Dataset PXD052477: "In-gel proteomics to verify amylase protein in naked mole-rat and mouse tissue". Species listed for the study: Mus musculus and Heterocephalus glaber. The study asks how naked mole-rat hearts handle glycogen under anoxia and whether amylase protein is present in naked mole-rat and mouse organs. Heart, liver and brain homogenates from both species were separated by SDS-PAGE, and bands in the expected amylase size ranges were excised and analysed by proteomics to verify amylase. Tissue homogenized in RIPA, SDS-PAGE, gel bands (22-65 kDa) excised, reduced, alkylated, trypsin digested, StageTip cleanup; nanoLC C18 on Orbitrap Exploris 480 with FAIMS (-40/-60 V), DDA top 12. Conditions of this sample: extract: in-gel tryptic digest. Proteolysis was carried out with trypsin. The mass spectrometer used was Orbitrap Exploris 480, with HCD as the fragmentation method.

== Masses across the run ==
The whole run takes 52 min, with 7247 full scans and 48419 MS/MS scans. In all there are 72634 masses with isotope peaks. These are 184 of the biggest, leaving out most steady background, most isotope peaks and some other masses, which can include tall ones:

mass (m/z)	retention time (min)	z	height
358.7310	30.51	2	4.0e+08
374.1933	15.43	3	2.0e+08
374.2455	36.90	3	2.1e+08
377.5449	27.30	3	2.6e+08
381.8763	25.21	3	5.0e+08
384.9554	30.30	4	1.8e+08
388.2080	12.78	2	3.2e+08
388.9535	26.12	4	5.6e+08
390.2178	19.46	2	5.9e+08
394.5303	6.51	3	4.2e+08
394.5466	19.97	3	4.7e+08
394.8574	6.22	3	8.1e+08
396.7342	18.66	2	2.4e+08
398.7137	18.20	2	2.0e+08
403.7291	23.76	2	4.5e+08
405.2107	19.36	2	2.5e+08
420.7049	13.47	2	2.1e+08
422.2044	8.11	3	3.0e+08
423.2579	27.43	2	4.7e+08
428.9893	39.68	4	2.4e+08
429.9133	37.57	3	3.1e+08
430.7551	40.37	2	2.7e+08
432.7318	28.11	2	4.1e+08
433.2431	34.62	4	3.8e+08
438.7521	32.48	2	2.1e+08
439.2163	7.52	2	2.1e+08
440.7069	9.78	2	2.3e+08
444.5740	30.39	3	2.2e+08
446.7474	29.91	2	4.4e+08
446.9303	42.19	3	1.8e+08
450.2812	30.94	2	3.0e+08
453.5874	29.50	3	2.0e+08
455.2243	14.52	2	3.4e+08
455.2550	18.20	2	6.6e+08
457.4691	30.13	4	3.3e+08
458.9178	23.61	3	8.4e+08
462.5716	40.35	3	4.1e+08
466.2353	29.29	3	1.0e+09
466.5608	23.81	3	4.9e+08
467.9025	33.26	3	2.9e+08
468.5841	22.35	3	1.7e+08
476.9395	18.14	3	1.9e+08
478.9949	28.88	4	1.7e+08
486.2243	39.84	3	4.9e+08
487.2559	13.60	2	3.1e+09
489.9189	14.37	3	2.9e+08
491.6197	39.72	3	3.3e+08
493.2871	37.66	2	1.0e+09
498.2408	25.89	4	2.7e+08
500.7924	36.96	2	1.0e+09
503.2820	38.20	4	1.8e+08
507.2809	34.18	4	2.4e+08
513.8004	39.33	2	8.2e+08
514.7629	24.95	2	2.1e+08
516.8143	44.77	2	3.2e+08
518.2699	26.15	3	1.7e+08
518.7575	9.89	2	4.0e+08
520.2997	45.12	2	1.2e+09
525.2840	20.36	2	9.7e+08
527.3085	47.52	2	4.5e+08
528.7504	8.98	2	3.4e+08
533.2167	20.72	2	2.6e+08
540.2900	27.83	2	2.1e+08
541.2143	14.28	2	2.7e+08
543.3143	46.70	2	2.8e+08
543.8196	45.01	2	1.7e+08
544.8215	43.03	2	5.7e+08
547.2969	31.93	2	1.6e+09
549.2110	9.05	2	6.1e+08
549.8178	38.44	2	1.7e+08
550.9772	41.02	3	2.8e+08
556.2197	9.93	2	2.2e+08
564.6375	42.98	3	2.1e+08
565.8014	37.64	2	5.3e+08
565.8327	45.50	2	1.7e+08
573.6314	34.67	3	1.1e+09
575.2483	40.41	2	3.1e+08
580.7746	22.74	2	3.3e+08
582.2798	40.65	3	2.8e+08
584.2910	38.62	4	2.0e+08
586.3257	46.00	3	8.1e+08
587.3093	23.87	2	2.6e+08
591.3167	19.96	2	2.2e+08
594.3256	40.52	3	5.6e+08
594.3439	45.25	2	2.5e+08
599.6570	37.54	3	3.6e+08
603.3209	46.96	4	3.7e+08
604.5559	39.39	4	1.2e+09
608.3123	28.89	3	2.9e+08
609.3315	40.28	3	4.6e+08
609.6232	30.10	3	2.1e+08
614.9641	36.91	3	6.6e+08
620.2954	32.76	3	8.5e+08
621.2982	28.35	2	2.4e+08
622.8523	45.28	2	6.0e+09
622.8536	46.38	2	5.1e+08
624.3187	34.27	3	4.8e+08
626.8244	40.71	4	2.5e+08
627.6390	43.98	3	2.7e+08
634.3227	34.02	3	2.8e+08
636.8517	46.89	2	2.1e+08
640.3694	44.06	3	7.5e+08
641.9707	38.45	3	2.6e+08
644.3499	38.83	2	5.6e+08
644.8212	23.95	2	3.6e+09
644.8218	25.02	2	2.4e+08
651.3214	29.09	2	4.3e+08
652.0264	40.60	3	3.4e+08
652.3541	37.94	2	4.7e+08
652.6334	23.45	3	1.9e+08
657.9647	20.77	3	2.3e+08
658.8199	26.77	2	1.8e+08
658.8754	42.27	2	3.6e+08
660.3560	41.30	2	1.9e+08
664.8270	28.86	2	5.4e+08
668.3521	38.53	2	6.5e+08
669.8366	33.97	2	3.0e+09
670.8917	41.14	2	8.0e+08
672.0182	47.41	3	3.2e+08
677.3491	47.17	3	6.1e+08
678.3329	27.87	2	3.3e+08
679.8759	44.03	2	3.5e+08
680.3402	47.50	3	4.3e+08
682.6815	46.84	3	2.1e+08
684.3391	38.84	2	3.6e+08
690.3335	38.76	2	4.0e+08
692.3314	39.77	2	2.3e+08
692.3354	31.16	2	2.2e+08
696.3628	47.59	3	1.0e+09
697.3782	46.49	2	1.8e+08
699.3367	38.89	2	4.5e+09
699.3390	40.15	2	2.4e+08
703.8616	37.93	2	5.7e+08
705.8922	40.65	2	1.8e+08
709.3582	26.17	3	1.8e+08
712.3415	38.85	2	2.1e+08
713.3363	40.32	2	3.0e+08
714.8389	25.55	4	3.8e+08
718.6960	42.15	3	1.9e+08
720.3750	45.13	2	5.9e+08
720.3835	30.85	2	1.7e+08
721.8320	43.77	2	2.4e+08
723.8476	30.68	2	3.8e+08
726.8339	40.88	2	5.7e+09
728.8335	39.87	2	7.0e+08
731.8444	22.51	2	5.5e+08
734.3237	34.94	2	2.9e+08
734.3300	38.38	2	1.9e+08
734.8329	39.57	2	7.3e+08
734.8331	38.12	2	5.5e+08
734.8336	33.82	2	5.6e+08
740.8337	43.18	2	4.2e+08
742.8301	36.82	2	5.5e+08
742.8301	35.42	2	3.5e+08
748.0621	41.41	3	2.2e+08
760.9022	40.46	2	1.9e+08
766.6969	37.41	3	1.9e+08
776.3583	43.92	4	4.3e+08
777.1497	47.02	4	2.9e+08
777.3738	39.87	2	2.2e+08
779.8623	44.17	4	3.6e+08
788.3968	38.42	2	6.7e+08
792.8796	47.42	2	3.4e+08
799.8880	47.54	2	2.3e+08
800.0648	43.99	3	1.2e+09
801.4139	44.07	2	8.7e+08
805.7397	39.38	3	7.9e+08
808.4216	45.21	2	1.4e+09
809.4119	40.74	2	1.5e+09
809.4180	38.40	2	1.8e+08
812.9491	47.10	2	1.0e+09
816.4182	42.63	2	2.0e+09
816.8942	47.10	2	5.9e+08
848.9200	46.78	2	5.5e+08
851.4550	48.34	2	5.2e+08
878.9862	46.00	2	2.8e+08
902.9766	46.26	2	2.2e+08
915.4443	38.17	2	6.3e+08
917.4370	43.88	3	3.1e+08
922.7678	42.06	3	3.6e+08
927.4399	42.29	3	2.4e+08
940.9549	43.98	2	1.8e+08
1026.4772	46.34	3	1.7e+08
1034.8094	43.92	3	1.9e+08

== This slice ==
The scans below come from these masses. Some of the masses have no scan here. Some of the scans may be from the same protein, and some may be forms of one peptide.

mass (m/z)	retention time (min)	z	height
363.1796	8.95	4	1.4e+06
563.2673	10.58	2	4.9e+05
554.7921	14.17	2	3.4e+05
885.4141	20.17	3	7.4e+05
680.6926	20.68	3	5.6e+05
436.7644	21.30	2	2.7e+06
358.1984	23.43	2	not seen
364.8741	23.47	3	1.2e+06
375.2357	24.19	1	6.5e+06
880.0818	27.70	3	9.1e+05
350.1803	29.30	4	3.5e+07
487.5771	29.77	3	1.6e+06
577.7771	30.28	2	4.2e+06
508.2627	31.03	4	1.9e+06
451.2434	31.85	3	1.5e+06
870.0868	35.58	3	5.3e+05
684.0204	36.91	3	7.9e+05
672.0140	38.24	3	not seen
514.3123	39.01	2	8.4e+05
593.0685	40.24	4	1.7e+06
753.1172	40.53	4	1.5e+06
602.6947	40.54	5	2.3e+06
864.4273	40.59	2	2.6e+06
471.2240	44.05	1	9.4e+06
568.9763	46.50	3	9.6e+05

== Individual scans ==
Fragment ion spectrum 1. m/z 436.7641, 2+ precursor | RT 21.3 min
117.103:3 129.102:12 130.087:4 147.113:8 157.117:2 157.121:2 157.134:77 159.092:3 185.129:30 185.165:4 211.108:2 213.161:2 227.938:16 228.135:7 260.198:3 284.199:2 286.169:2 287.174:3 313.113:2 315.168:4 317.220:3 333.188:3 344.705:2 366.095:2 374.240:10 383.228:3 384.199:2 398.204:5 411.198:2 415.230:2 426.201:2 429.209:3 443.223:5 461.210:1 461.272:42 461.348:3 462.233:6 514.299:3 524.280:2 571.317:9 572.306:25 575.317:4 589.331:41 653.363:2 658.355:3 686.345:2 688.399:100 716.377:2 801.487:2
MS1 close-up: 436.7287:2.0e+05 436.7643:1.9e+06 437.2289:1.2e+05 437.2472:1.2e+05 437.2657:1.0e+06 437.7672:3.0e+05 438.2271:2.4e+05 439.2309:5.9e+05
Peaks accounted for:
ion	m/z
y1 +K	147.113
y2 +I	260.198
y3 +G	317.220
y4 +G	374.240
y5 +S	461.272
y6 +Q	589.331
y7 +V	688.399
y7^2	344.705
y8 +I	801.487
b2 +AI	185.129
b3 +V	284.199
y1-H2O	129.102
y1-NH3	130.087
y6-H2O	571.317
y6-NH3	572.306
a2	157.134
int(IV-CO)	185.165
int(IV)	213.161
int(VQ)	228.135
int(VQS)	315.168
Rank 1: AIVQSGGIK
Match confidence: 99%

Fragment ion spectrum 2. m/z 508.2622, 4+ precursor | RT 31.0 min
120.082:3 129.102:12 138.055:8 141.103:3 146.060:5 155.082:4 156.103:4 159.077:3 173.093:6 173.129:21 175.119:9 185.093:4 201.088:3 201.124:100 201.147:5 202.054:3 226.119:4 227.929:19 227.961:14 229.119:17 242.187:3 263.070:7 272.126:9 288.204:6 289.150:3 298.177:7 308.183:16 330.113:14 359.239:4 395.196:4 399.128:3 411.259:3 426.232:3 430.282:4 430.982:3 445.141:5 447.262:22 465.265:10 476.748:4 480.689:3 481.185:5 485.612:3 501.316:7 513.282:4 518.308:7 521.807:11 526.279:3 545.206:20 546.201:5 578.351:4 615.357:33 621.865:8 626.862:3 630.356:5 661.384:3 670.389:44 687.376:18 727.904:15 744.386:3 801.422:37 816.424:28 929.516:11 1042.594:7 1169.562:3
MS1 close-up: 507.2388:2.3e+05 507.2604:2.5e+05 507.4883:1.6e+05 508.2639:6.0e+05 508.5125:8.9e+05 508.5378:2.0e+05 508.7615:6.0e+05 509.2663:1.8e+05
Peaks accounted for:
ion	m/z
y1 +R	175.119
y4 +SGK	447.262
y5 +A	518.308
y6 +P	615.357
y6^2	308.183
y7 +E	744.386
y8 +G	801.422
y9 +K	929.516
y9^2	465.265
y10 +L	1042.594
y10^2	521.807
y11^2 +I	578.351
y12^2 +S	621.865
y13^2 +P	670.389
y14^2 +D	727.904
y14^3	485.612
b2 +DI	229.119
y10-NH3^2	513.282
y13-H2O^2	661.384
a2	201.124
int(AS)	159.077
int(EA-CO)	173.093
int(PS)	185.093
int(EA)	201.088
int(LK)	242.187
int(M[+15.9949]D)	263.070
int(PSI)	298.177
int(PSIL)	411.259
Rank 1: DIEAM[+15.9949]DPSILKGEPASGKR
Match confidence: 99%

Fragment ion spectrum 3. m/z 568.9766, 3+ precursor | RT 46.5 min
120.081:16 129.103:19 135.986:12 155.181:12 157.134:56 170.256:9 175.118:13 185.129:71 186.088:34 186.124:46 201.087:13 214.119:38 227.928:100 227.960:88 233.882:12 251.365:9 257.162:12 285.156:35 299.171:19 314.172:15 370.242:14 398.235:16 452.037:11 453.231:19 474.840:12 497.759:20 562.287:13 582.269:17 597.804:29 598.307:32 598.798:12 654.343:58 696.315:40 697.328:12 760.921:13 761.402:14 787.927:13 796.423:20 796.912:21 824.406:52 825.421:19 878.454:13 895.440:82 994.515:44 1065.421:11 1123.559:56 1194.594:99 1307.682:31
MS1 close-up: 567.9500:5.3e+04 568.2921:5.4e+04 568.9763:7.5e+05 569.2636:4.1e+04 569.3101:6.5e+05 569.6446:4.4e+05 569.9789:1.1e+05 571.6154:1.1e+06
Peaks accounted for:
ion	m/z
y1 +R	175.118
y3 +FM	453.231
y4 +E	582.269
y5 +N	696.315
y6 +K	824.406
y7 +A	895.440
y8 +V	994.515
y8^2	497.759
y9 +E	1123.559
y9^2	562.287
y10 +A	1194.594
y10^2	597.804
y11 +I	1307.682
y11^2	654.343
y14^2 +ANV	796.423
b2 +IA	185.129
b3 +N	299.171
b4 +V	398.235
a2	157.134
a4	370.242
int(AN)	186.088
int(NV-CO)	186.124
int(AE)	201.087
int(NV)	214.119
int(ANV)	285.156
int(IAE)	314.172
immonium F	120.081
y10^2 13C	598.307
Rank 1: IANVIAEVAKNEFMR
Match confidence: 99%

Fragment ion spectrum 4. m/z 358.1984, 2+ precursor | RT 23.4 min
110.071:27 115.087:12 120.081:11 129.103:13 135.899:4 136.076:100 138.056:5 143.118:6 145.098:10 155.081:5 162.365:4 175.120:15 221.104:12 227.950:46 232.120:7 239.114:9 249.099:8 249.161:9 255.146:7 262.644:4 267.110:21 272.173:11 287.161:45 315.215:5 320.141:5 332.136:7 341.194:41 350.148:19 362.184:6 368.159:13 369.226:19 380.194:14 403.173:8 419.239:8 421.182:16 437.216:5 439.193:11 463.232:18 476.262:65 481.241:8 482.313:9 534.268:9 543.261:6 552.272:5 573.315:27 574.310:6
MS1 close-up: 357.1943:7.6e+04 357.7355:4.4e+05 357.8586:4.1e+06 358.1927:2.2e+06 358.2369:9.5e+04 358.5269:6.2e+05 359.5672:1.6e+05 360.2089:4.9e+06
Peaks accounted for:
ion	m/z
y1 +R	175.120
y2 +P	272.173
y3 +F	419.239
y4 +G	476.262
y5 +P	573.315
y5^2	287.161
y2-NH3	255.146
a2	115.087
immonium F	120.081
Rank 1: AAPGFPR
Match confidence: 90%

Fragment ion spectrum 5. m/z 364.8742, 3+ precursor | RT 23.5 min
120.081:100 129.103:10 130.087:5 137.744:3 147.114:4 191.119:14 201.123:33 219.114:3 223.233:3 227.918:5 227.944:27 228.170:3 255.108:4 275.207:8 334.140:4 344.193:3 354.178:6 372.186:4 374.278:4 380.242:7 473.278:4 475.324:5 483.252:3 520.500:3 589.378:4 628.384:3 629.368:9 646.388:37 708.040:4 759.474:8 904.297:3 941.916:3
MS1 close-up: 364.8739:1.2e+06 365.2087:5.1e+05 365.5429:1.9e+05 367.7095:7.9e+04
Peaks accounted for:
ion	m/z
y1 +K	147.114
y2 +K	275.207
y3 +V	374.278
y4 +T	475.324
y5 +N	589.378
y6 +G	646.388
y7 +I	759.474
y7^2	380.242
y9^2 +AD	473.278
b2 +FA	219.114
b3 +D	334.140
y1-H2O	129.103
y1-NH3	130.087
y6-H2O	628.384
y6-NH3	629.368
a2	191.119
int(TV)	201.123
int(VK)	228.170
int(GNTV)	372.186
immonium F	120.081
Rank 1: FADIGNTVKK
Match confidence: 99%

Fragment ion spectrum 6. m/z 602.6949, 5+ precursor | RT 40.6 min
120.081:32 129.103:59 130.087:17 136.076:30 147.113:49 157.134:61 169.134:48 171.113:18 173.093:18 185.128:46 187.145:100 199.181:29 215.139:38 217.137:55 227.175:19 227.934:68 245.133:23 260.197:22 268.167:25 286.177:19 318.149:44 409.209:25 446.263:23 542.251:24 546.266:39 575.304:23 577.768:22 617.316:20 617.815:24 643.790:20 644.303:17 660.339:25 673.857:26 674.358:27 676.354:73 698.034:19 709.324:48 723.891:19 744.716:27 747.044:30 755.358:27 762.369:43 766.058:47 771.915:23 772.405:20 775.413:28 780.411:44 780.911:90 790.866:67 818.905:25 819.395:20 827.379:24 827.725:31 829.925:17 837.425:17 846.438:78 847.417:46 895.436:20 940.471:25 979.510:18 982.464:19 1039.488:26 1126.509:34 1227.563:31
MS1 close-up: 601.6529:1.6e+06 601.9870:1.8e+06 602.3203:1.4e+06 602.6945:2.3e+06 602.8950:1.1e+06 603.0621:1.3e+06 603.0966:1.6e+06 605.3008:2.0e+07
Peaks accounted for:
ion	m/z
y1 +K	147.113
y3 +FD	409.209
y4 +H	546.266
y5 +Y	709.324
y7 +SV	895.436
y8 +S	982.464
y9 +G	1039.488
y10 +S	1126.509
y11 +T	1227.563
y22^3	827.379
b2 +LA	185.128
b3 +T	286.177
y1-H2O	129.103
y1-NH3	130.087
b3-H2O	268.167
a2	157.134
immonium F	120.081
immonium Y	136.076
Rank 1: LATLMATEEGRPHFEVTSGSSVYHFDK
Match confidence: 90%

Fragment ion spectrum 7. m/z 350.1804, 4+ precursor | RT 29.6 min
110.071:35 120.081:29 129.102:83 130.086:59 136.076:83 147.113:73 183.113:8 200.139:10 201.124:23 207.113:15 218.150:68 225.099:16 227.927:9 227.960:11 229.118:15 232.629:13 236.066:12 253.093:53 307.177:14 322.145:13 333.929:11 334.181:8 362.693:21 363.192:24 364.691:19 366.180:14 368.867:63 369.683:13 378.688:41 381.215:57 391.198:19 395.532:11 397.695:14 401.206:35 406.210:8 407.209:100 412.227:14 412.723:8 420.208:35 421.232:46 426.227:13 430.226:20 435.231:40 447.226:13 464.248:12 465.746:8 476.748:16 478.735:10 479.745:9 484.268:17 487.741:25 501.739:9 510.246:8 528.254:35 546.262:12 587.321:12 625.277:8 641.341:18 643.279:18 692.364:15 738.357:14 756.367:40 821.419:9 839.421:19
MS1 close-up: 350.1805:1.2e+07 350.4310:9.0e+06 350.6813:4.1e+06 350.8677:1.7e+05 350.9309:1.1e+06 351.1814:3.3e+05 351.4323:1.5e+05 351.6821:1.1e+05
Peaks accounted for: nothing assigned
Rank 1: unassigned

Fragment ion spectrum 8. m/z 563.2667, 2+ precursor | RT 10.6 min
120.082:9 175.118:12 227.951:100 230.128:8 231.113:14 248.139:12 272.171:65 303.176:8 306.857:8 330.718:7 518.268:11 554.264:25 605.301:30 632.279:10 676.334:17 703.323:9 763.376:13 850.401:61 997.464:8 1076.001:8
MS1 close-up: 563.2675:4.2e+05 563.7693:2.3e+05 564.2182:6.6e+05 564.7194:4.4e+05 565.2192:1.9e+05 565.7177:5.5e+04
Peaks accounted for:
ion	m/z
y1 +R	175.118
y2 +Q	303.176
y4 +SQ	518.268
y5 +S	605.301
y6 +A	676.334
y7 +S	763.376
y8 +S	850.401
y9 +F	997.464
a2	248.139
prec-H2O^2	554.264
immonium F	120.082
Rank 1: QFSSASSQQR
Match confidence: 99%

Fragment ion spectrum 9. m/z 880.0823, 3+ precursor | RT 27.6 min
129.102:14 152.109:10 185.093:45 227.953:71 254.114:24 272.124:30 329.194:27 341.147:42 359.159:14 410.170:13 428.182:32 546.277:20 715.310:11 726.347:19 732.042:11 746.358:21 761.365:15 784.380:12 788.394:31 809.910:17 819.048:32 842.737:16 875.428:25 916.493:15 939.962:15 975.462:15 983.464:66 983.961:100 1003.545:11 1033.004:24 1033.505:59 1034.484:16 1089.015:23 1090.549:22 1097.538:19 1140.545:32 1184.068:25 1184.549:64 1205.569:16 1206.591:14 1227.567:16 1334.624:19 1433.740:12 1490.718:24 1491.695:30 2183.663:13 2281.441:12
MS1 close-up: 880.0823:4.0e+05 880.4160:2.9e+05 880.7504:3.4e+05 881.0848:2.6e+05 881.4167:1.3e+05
Peaks accounted for:
ion	m/z
y3 +GPR	329.194
y7	788.394
y8 +K	916.493
y10 +SS	1090.549
y12 +ED	1334.624
y14 +GV	1490.718
y15^2 +K	809.910
y16^2 +M	875.428
y17^2 +E	939.962
y18^2 +S	983.464
y19^2 +V	1033.004
y21^2 +SQ	1140.545
y22^2 +S	1184.068
y23^2 +S	1227.567
b2 +[+42.0106]-AA	185.093
b3 +S	272.124
b4 +S	359.159
b12	1205.569
b3-H2O	254.114
b4-H2O	341.147
b5-H2O	428.182
y18^2 13C	983.961
y19^2 13C	1033.505
Rank 1: [+42.0106]-AASSSQVSEMKGVEDSSKTQTEGPR
Match confidence: 99%

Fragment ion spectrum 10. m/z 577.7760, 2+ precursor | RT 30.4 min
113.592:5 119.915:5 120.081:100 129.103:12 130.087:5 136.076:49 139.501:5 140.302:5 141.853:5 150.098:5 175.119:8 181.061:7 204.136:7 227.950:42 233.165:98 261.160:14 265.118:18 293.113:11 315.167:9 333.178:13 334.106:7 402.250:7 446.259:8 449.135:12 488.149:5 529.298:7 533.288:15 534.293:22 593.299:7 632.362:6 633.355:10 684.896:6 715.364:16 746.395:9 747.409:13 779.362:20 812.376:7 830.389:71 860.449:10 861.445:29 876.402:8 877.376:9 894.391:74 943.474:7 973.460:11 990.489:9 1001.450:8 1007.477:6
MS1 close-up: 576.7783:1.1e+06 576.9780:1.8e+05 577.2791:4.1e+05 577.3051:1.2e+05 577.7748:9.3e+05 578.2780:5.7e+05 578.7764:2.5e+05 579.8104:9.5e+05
Peaks accounted for:
ion	m/z
y2 +GK	204.136
y3 +E	333.178
y4 +L	446.259
y5 +M[+15.9949]	593.299
y7 +GE	779.362
y8 +D	894.391
y9 +I	1007.477
b2 +FI	261.160
y1-H2O	129.103
y1-NH3	130.087
y3-H2O	315.167
y5-CH4SO	529.298
y7-CH4SO	715.364
y8-CH4SO	830.389
y9-CH4SO	943.474
a2	233.165
int(GEM[+15.9949])	334.106
int(DGEM[+15.9949])	449.135
immonium F	120.081
Rank 1: FIDGEM[+15.9949]LEGK
Match confidence: 99%
Another precursor seems to contribute: YENNVMNIR, charge 2, m/z 576.78; its peaks: y1 175.119, b2 293.113, y3 402.250, y4 533.288, y6 746.395, y7 860.449

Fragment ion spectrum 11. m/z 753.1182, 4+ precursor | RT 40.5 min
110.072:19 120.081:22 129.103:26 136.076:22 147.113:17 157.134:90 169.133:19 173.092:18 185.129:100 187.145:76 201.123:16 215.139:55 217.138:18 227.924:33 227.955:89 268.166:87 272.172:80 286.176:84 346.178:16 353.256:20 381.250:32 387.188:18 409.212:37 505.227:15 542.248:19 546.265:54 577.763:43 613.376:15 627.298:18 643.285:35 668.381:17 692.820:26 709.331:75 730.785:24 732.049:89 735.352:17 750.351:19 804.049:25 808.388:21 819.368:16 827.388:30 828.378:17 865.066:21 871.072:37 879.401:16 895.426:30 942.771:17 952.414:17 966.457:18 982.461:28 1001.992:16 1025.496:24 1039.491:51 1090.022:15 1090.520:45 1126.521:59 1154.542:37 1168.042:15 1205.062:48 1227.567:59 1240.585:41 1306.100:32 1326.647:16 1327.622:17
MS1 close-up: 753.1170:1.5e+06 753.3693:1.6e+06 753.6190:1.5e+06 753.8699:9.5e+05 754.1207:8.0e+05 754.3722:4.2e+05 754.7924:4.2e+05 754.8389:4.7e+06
The same neutral mass as scan 6, at another charge and at about the same time. Shared peaks include that scan's y4, y5, y7, y8, y9, y10, y11 and y22^3.
Peaks accounted for:
ion	m/z
y1 +K	147.113
y3 +FD	409.212
y4 +H	546.265
y5 +Y	709.331
y6 +V	808.388
y7 +S	895.426
y8 +S	982.461
y9 +G	1039.491
y10 +S	1126.521
y11 +T	1227.567
y12 +V	1326.647
y18^2	1025.496
y19^2 +E	1090.022
y20^2 +E	1154.542
y21^2 +T	1205.062
y22^2 +A	1240.585
y22^3	827.388
y23^2 +M	1306.100
y23^3	871.072
b2 +LA	185.129
b3 +T	286.176
y1-H2O	129.103
b3-H2O	268.166
b4-H2O	381.250
a2	157.134
int(AT)	173.092
int(TL-CO)	187.145
int(VT)	201.123
int(TL)	215.139
int(TLM)	346.178
immonium H	110.072
immonium F	120.081
immonium Y	136.076
Rank 1: LATLMATEEGRPHFEVTSGSSVYHFDK
Match confidence: 99%

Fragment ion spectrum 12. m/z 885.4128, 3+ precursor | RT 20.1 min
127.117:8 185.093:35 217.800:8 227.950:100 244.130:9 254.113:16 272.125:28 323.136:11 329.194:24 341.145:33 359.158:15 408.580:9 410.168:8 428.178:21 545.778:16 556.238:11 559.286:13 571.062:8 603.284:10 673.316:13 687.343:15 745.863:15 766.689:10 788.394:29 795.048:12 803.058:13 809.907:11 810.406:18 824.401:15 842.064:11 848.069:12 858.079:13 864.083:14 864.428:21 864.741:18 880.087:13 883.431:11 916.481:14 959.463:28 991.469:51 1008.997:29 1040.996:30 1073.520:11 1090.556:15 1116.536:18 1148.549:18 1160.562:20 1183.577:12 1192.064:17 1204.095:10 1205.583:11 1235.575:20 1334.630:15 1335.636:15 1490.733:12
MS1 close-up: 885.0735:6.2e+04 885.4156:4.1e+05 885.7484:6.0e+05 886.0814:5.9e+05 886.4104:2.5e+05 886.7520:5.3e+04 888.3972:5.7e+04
Against scan 9, the neutral mass is about 15.99 Da heavier. The peaks in common include scan 9's b4, y3, y7, y8, y10, y12, y14 and y15^2. Shifted by that mass, divided by the ion's charge: scan 9's y16^2 to 883.431, y18^2 to 991.469, y19^2 to 1040.996, y21^2 to 1148.549, y22^2 to 1192.064.
Peaks accounted for:
ion	m/z
y3 +GPR	329.194
y5 +TE	559.286
y6 +Q	687.343
y7 +T	788.394
y8 +K	916.481
y10 +SS	1090.556
y10^2	545.778
y11 +D	1205.583
y11^2	603.284
y12 +E	1334.630
y14 +GV	1490.733
y14^2	745.863
y15^2 +K	809.907
y16^2 +M[+15.9949]	883.431
y18^2 +SE	991.469
y19^2 +V	1040.996
y21^2 +SQ	1148.549
y22^2 +S	1192.064
y22^3	795.048
y23^2 +S	1235.575
b2 +[+42.0106]-AA	185.093
b3 +S	272.125
b4 +S	359.158
b7 +SQV	673.316
y10-NH3	1073.520
y18-CH4SO^2	959.463
y19-CH4SO^2	1008.997
b3-H2O	254.113
b4-H2O	341.145
b5-H2O	428.178
b6-H2O	556.238
a3	244.130
prec-CH4SO^3	864.083
y15^2 13C	810.406
y12 13C	1335.636
Rank 1: [+42.0106]-AASSSQVSEM[+15.9949]KGVEDSSKTQTEGPR
Match confidence: 99%

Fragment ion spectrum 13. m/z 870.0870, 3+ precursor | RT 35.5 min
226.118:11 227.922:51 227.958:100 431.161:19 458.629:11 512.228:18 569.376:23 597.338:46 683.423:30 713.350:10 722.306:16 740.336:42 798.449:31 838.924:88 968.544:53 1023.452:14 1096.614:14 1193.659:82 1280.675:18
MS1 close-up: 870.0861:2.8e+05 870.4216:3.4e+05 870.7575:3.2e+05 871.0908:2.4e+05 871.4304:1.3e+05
Peaks accounted for:
ion	m/z
y5	569.376
y6 +N	683.423
y7 +D	798.449
y9 +GL	968.544
y10 +Q	1096.614
y11 +P	1193.659
y11^2	597.338
b7	740.336
b10 +PGE	1023.452
b10^2	512.228
int(PQ)	226.118
int(PGEM[+15.9949])	431.161
Rank 1: TQAQHSSPGEM[+15.9949]ASSPQGLDNPALLR
Match confidence: 90%

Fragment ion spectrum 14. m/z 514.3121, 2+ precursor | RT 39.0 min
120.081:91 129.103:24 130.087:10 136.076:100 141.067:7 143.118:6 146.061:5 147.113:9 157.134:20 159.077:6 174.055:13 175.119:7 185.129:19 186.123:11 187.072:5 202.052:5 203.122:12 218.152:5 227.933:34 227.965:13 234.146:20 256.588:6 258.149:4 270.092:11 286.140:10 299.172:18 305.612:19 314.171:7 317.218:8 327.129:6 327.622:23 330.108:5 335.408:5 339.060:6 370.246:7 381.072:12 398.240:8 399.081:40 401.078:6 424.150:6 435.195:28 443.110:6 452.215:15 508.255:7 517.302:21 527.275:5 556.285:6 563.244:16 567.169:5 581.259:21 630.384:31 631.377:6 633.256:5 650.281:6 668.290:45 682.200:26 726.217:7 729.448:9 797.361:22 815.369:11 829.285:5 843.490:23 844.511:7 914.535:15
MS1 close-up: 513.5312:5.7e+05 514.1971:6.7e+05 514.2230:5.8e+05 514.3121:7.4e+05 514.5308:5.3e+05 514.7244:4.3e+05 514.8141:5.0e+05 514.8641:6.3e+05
Relative to scan 3, the neutral mass is about 677.30 Da lighter. Recurring here: scan 3's b2, b3 and b4. Moved by the same mass: scan 3's y6 to 147.113 (y1 here), y8 to 317.218 (y3 here), y10 to 517.302 (y5 here), y11 to 630.384 (y6 here).
Peaks accounted for:
ion	m/z
y1 +K	147.113
y2 +A	218.152
y3 +V	317.218
y5 +AE	517.302
y6 +I	630.384
y7 +V	729.448
y8 +N	843.490
y9 +A	914.535
b2 +IA	185.129
b3 +N	299.172
b4 +V	398.240
y1-H2O	129.103
y1-NH3	130.087
a2	157.134
a4	370.246
Rank 1: IANVIAEVAK
Match confidence: 99%

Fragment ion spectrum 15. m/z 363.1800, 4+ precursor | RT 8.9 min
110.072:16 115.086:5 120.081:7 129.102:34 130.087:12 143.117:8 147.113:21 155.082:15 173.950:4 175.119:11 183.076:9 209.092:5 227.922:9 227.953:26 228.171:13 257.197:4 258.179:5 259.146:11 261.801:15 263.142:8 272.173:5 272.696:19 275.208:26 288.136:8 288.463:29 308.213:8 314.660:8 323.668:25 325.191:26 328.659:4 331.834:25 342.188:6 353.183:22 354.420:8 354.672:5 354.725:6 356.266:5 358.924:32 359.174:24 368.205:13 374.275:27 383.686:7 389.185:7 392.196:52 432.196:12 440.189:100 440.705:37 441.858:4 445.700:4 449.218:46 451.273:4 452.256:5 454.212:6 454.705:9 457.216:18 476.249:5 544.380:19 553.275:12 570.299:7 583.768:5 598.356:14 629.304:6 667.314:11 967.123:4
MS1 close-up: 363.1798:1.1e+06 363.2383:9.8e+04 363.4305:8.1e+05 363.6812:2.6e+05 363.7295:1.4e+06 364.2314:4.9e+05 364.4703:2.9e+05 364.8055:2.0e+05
Peaks accounted for: nothing assigned
Rank 1: unassigned

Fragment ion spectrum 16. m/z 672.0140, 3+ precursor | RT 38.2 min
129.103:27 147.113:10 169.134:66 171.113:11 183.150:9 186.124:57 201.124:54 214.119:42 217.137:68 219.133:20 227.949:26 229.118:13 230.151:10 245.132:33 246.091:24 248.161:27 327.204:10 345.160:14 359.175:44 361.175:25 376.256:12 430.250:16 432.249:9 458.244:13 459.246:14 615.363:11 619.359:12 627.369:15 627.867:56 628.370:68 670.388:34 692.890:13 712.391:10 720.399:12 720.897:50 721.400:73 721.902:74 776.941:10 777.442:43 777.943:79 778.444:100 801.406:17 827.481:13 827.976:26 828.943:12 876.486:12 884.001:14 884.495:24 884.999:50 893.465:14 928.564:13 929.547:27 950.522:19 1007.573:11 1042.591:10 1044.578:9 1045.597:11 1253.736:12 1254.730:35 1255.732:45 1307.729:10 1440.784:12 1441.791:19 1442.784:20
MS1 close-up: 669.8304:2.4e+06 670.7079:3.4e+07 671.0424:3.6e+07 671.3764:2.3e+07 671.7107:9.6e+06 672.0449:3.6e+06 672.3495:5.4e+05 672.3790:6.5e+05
Against scan 2, this peptide measures about 16.00 Da lighter. Recurring here: that scan's b2, y6, y8, y10 and y13^2.
Peaks accounted for:
ion	m/z
y6	615.363
y8 +GE	801.406
y10 +LK	1042.591
y13^2 +PSI	670.388
y16^2 +AMD	828.943
y17^2 +E	893.465
b2 +DI	229.118
a2	201.124
Rank 1: DIEAMDPSILKGEPASGKR
Match confidence: 90%
Another precursor seems to contribute: IMNVIGEPIDERGPIKTK, charge 3, m/z 670.71; its peaks: y1 147.113, b2 245.132, y2 248.161, b3 359.175, y3 376.256, b4 458.244, y8 928.564

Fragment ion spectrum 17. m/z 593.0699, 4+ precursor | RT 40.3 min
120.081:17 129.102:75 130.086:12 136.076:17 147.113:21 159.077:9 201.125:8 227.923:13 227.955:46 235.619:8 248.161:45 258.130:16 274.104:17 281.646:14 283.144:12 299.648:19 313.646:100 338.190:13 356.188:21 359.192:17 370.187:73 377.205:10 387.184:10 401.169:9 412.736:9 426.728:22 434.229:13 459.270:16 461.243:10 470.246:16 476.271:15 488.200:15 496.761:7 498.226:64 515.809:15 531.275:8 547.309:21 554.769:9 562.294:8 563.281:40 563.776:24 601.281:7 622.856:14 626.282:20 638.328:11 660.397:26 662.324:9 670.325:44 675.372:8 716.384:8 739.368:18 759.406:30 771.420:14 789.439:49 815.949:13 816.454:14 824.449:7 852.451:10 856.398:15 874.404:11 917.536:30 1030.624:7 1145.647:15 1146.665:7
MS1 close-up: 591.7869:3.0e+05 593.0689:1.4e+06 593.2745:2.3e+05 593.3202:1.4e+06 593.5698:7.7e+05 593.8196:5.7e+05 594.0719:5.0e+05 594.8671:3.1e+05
Peaks accounted for:
ion	m/z
y1 +K	147.113
y2 +T	248.161
y3 +E	377.205
y4 +V	476.271
y5 +A	547.309
y6 +L	660.397
y7 +E	789.439
y8 +K	917.536
y8^2	459.270
y9 +I	1030.624
y9^2	515.809
y10 +D	1145.647
y11^2 +V	622.856
y14^2 +SAD	759.406
y15^2 +L	815.949
b4	498.226
b5 +Q	626.282
b5^2	313.646
b6 +L	739.368
b6^2	370.187
b7 +L	852.451
b7^2	426.728
b8^2 +S	470.246
b10^2 +AD	563.281
b12^2 +VD	670.325
y1-H2O	129.102
y1-NH3	130.086
y3-H2O	359.192
y7-H2O	771.420
b4-CH4SO	434.229
b6-CH4SO	675.372
b8-H2O^2	461.243
b9-H2O^2	496.761
b10-NH3^2	554.769
int(SA)	159.077
int(LS)	201.125
int(SAD)	274.104
int(ADVD)	401.169
y15^2 13C	816.454
Rank 1: M[+15.9949]RGHQLLSADVDIKELAVETK
Match confidence: 99%

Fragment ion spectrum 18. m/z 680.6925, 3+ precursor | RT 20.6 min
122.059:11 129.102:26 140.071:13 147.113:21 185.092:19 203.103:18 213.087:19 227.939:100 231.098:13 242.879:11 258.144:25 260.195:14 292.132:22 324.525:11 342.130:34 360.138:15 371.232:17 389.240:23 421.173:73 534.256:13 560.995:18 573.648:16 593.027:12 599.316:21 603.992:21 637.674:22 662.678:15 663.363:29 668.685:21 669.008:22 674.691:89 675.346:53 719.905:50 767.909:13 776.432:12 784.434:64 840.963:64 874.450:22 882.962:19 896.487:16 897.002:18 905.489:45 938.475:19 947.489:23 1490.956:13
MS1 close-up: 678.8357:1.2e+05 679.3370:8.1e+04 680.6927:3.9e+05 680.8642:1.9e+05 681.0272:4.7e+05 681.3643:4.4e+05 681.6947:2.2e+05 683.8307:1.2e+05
Peaks accounted for: nothing assigned
Rank 1: not identified

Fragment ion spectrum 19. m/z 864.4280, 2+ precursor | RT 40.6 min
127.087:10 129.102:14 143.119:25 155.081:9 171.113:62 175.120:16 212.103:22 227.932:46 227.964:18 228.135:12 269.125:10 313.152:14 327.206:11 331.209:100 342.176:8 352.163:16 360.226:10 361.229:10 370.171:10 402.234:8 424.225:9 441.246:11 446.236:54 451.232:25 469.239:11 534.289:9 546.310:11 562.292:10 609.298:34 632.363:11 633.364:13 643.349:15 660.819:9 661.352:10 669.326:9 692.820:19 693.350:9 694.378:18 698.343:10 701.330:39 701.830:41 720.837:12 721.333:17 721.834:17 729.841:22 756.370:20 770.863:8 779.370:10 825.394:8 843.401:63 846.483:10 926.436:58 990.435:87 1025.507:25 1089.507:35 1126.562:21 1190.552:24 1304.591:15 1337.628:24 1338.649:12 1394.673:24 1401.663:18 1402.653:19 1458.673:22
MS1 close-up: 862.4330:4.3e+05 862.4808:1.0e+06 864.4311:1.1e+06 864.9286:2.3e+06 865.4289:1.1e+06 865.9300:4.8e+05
Peaks accounted for:
ion	m/z
y1 +R	175.120
y3 +GV	331.209
y4 +N[+0.9840]	446.236
y5 +Y	609.298
y6 +F	756.370
y7 +S	843.401
y8 +M[+15.9949]	990.435
y9 +V	1089.507
y10 +T	1190.552
y11 +N	1304.591
y12 +P	1401.663
y12^2	701.330
y13 +G	1458.673
y13^2	729.841
y14^2 +V	779.370
b2 +VA	171.113
b4 +VG	327.206
y7-H2O	825.394
y8-CH4SO	926.436
y9-CH4SO	1025.507
y10-CH4SO	1126.562
y12-CH4SO^2	669.326
y12-NH3^2	692.820
y13-CH4SO	1394.673
y13-H2O^2	720.837
y13-NH3^2	721.333
y14-NH3^2	770.863
a2	143.119
int(GP-CO)	127.087
int(GP)	155.081
int(PN)	212.103
int(AVG)	228.135
int(GPN)	269.125
int(PNT)	313.152
int(GPNT)	370.171
y12^2 13C	701.830
y13-NH3^2 13C	721.834
Rank 1: VAVGPNTVM[+15.9949]SFYN[+0.9840]GVR
Match confidence: 99%

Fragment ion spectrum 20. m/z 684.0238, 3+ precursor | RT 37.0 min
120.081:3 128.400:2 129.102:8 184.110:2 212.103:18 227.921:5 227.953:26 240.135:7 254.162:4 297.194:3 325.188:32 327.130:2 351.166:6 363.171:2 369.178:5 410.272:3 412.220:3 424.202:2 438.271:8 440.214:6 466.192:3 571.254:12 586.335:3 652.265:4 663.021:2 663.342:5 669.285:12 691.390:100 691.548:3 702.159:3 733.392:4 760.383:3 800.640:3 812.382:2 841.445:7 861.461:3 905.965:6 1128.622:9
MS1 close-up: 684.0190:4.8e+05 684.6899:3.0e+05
Peaks accounted for:
ion	m/z
y5	586.335
y7 +QF	861.461
y10 +PAV	1128.622
y12^2 +PR	691.390
y15^2 +NAD	841.445
y16^2 +E	905.965
b2 +[-17.0265]-QK	240.135
b3 +E	369.178
b6 +NAD	669.285
y2-H2O	254.162
b3-H2O	351.166
b4-NH3	466.192
b6-NH3	652.265
int(NLP)	325.188
int(SNLP)	412.220
immonium F	120.081
Rank 1: [-17.0265]-QKENADPRPAVQFSNLPR
Match confidence: 90%

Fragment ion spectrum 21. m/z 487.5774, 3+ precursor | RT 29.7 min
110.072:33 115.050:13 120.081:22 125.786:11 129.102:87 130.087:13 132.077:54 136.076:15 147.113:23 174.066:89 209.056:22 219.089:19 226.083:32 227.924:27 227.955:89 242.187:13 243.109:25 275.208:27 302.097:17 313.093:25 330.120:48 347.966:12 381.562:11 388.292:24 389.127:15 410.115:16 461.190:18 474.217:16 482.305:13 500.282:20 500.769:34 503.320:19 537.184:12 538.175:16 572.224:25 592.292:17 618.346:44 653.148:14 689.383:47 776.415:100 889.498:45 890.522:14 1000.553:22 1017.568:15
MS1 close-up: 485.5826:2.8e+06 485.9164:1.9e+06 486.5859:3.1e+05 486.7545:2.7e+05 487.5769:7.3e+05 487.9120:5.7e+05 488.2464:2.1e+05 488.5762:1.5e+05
Peaks accounted for: nothing assigned
Rank 1: not identified

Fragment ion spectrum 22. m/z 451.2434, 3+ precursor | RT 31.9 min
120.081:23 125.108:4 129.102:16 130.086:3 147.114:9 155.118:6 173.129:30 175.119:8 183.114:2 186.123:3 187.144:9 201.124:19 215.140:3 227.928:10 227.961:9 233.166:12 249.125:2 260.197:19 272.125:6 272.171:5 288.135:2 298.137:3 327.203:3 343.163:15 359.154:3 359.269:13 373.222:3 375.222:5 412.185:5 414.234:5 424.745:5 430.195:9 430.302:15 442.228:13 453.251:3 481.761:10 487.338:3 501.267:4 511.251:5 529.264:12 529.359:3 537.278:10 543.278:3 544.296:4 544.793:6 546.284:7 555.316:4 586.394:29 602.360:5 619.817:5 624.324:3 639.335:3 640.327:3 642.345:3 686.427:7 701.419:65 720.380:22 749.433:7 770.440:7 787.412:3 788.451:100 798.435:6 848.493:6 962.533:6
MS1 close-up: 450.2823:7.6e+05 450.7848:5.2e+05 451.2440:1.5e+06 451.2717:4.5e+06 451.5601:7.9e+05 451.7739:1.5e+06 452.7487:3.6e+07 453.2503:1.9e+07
Peaks accounted for:
ion	m/z
y1 +R	175.119
y6	720.380
y7^2 +K	424.745
y8^2 +G	453.251
y9^2 +G	481.761
y10^2 +E	546.284
y11^2 +F	619.817
y10-H2O^2	537.278
a2	233.166
immonium F	120.081
Rank 1: LFEGGKGNVFQR
Match confidence: 99%
Another precursor seems to contribute: LSDGVAVLK, charge 2, m/z 451.27; its peaks: y1 147.114, b2 201.124, y2 260.197, y3 359.269, y4 430.302, b6 543.278, y6 586.394, b7 642.345, y7 701.419, y8 788.451

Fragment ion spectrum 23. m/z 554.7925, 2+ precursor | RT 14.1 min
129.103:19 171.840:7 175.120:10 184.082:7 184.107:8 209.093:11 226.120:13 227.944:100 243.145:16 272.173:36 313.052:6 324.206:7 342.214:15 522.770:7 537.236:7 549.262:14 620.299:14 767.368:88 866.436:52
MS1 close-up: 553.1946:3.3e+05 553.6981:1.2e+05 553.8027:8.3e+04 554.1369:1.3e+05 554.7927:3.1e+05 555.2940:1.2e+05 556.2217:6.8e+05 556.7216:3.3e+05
Peaks accounted for:
ion	m/z
y1 +R	175.120
y5	549.262
y6 +A	620.299
y7 +F	767.368
y8 +V	866.436
b2 +NK	243.145
b3 +V	342.214
b2-NH3	226.120
b3-H2O	324.206
Rank 1: NKVFASSAER
Match confidence: 99%

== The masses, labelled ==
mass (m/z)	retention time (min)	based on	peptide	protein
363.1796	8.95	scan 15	unknown	-
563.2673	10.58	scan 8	QFSSASSQQR	Eif2b3
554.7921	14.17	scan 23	NKVFASSAER	Snap47
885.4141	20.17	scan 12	[+42.0106]-AASSSQVSEM[+15.9949]KGVEDSSKTQTEGPR	Prrt2
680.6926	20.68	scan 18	unknown	-
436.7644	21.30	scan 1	AIVQSGGIK	Rap1gds1
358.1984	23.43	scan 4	AAPGFPR	Bcan
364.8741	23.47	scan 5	FADIGNTVKK	UMPS
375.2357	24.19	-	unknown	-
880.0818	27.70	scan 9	[+42.0106]-AASSSQVSEMKGVEDSSKTQTEGPR	Prrt2
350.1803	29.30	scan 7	unknown	-
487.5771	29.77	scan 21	unknown	-
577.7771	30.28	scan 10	FIDGEM[+15.9949]LEGK	Setd7
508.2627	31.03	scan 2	DIEAM[+15.9949]DPSILKGEPASGKR	Nsf
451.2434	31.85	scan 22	LFEGGKGNVFQR	Rap1gds1
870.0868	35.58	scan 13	TQAQHSSPGEM[+15.9949]ASSPQGLDNPALLR	Ddi2
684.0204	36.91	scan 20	[-17.0265]-QKENADPRPAVQFSNLPR	Ddi2
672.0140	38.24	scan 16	DIEAMDPSILKGEPASGKR	Nsf
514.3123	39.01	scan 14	IANVIAEVAK	Rap1gds1
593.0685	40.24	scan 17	M[+15.9949]RGHQLLSADVDIKELAVETK	Nsf
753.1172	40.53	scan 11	LATLMATEEGRPHFEVTSGSSVYHFDK	Setd7
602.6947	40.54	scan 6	LATLMATEEGRPHFEVTSGSSVYHFDK	Setd7
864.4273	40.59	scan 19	VAVGPNTVM[+15.9949]SFYN[+0.9840]GVR	Setd7
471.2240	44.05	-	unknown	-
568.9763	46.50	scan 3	IANVIAEVAKNEFMR	Rap1gds1

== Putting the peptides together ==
- Scans 1, 3, 14 and 22: 4 peptides of Rap1 GTPase-GDP dissociation stimulator 1 (Rap1gds1, A0AAX6PBJ7, Heterocephalus glaber). These scans cover residues 68-82, 309-320 and 485-493 of its 607 residues.
- Scans 2, 16 and 17: 2 peptides of Vesicle-fusing ATPase (Nsf, P46460, Mus musculus). These scans cover residues 151-169 and 414-434 of its 744 residues.
- Scans 6, 10, 11 and 19: 3 peptides of Histone-lysine N-methyltransferase SETD7 (Setd7, Q8VHL1, Mus musculus). These scans cover residues 159-195 and 234-249 of its 366 residues.
- Scans 13 and 20: 2 peptides of Protein DDI1 homolog 2 (Ddi2, A2ADY9, Mus musculus). These scans cover residues 76-93 and 115-139 of its 399 residues.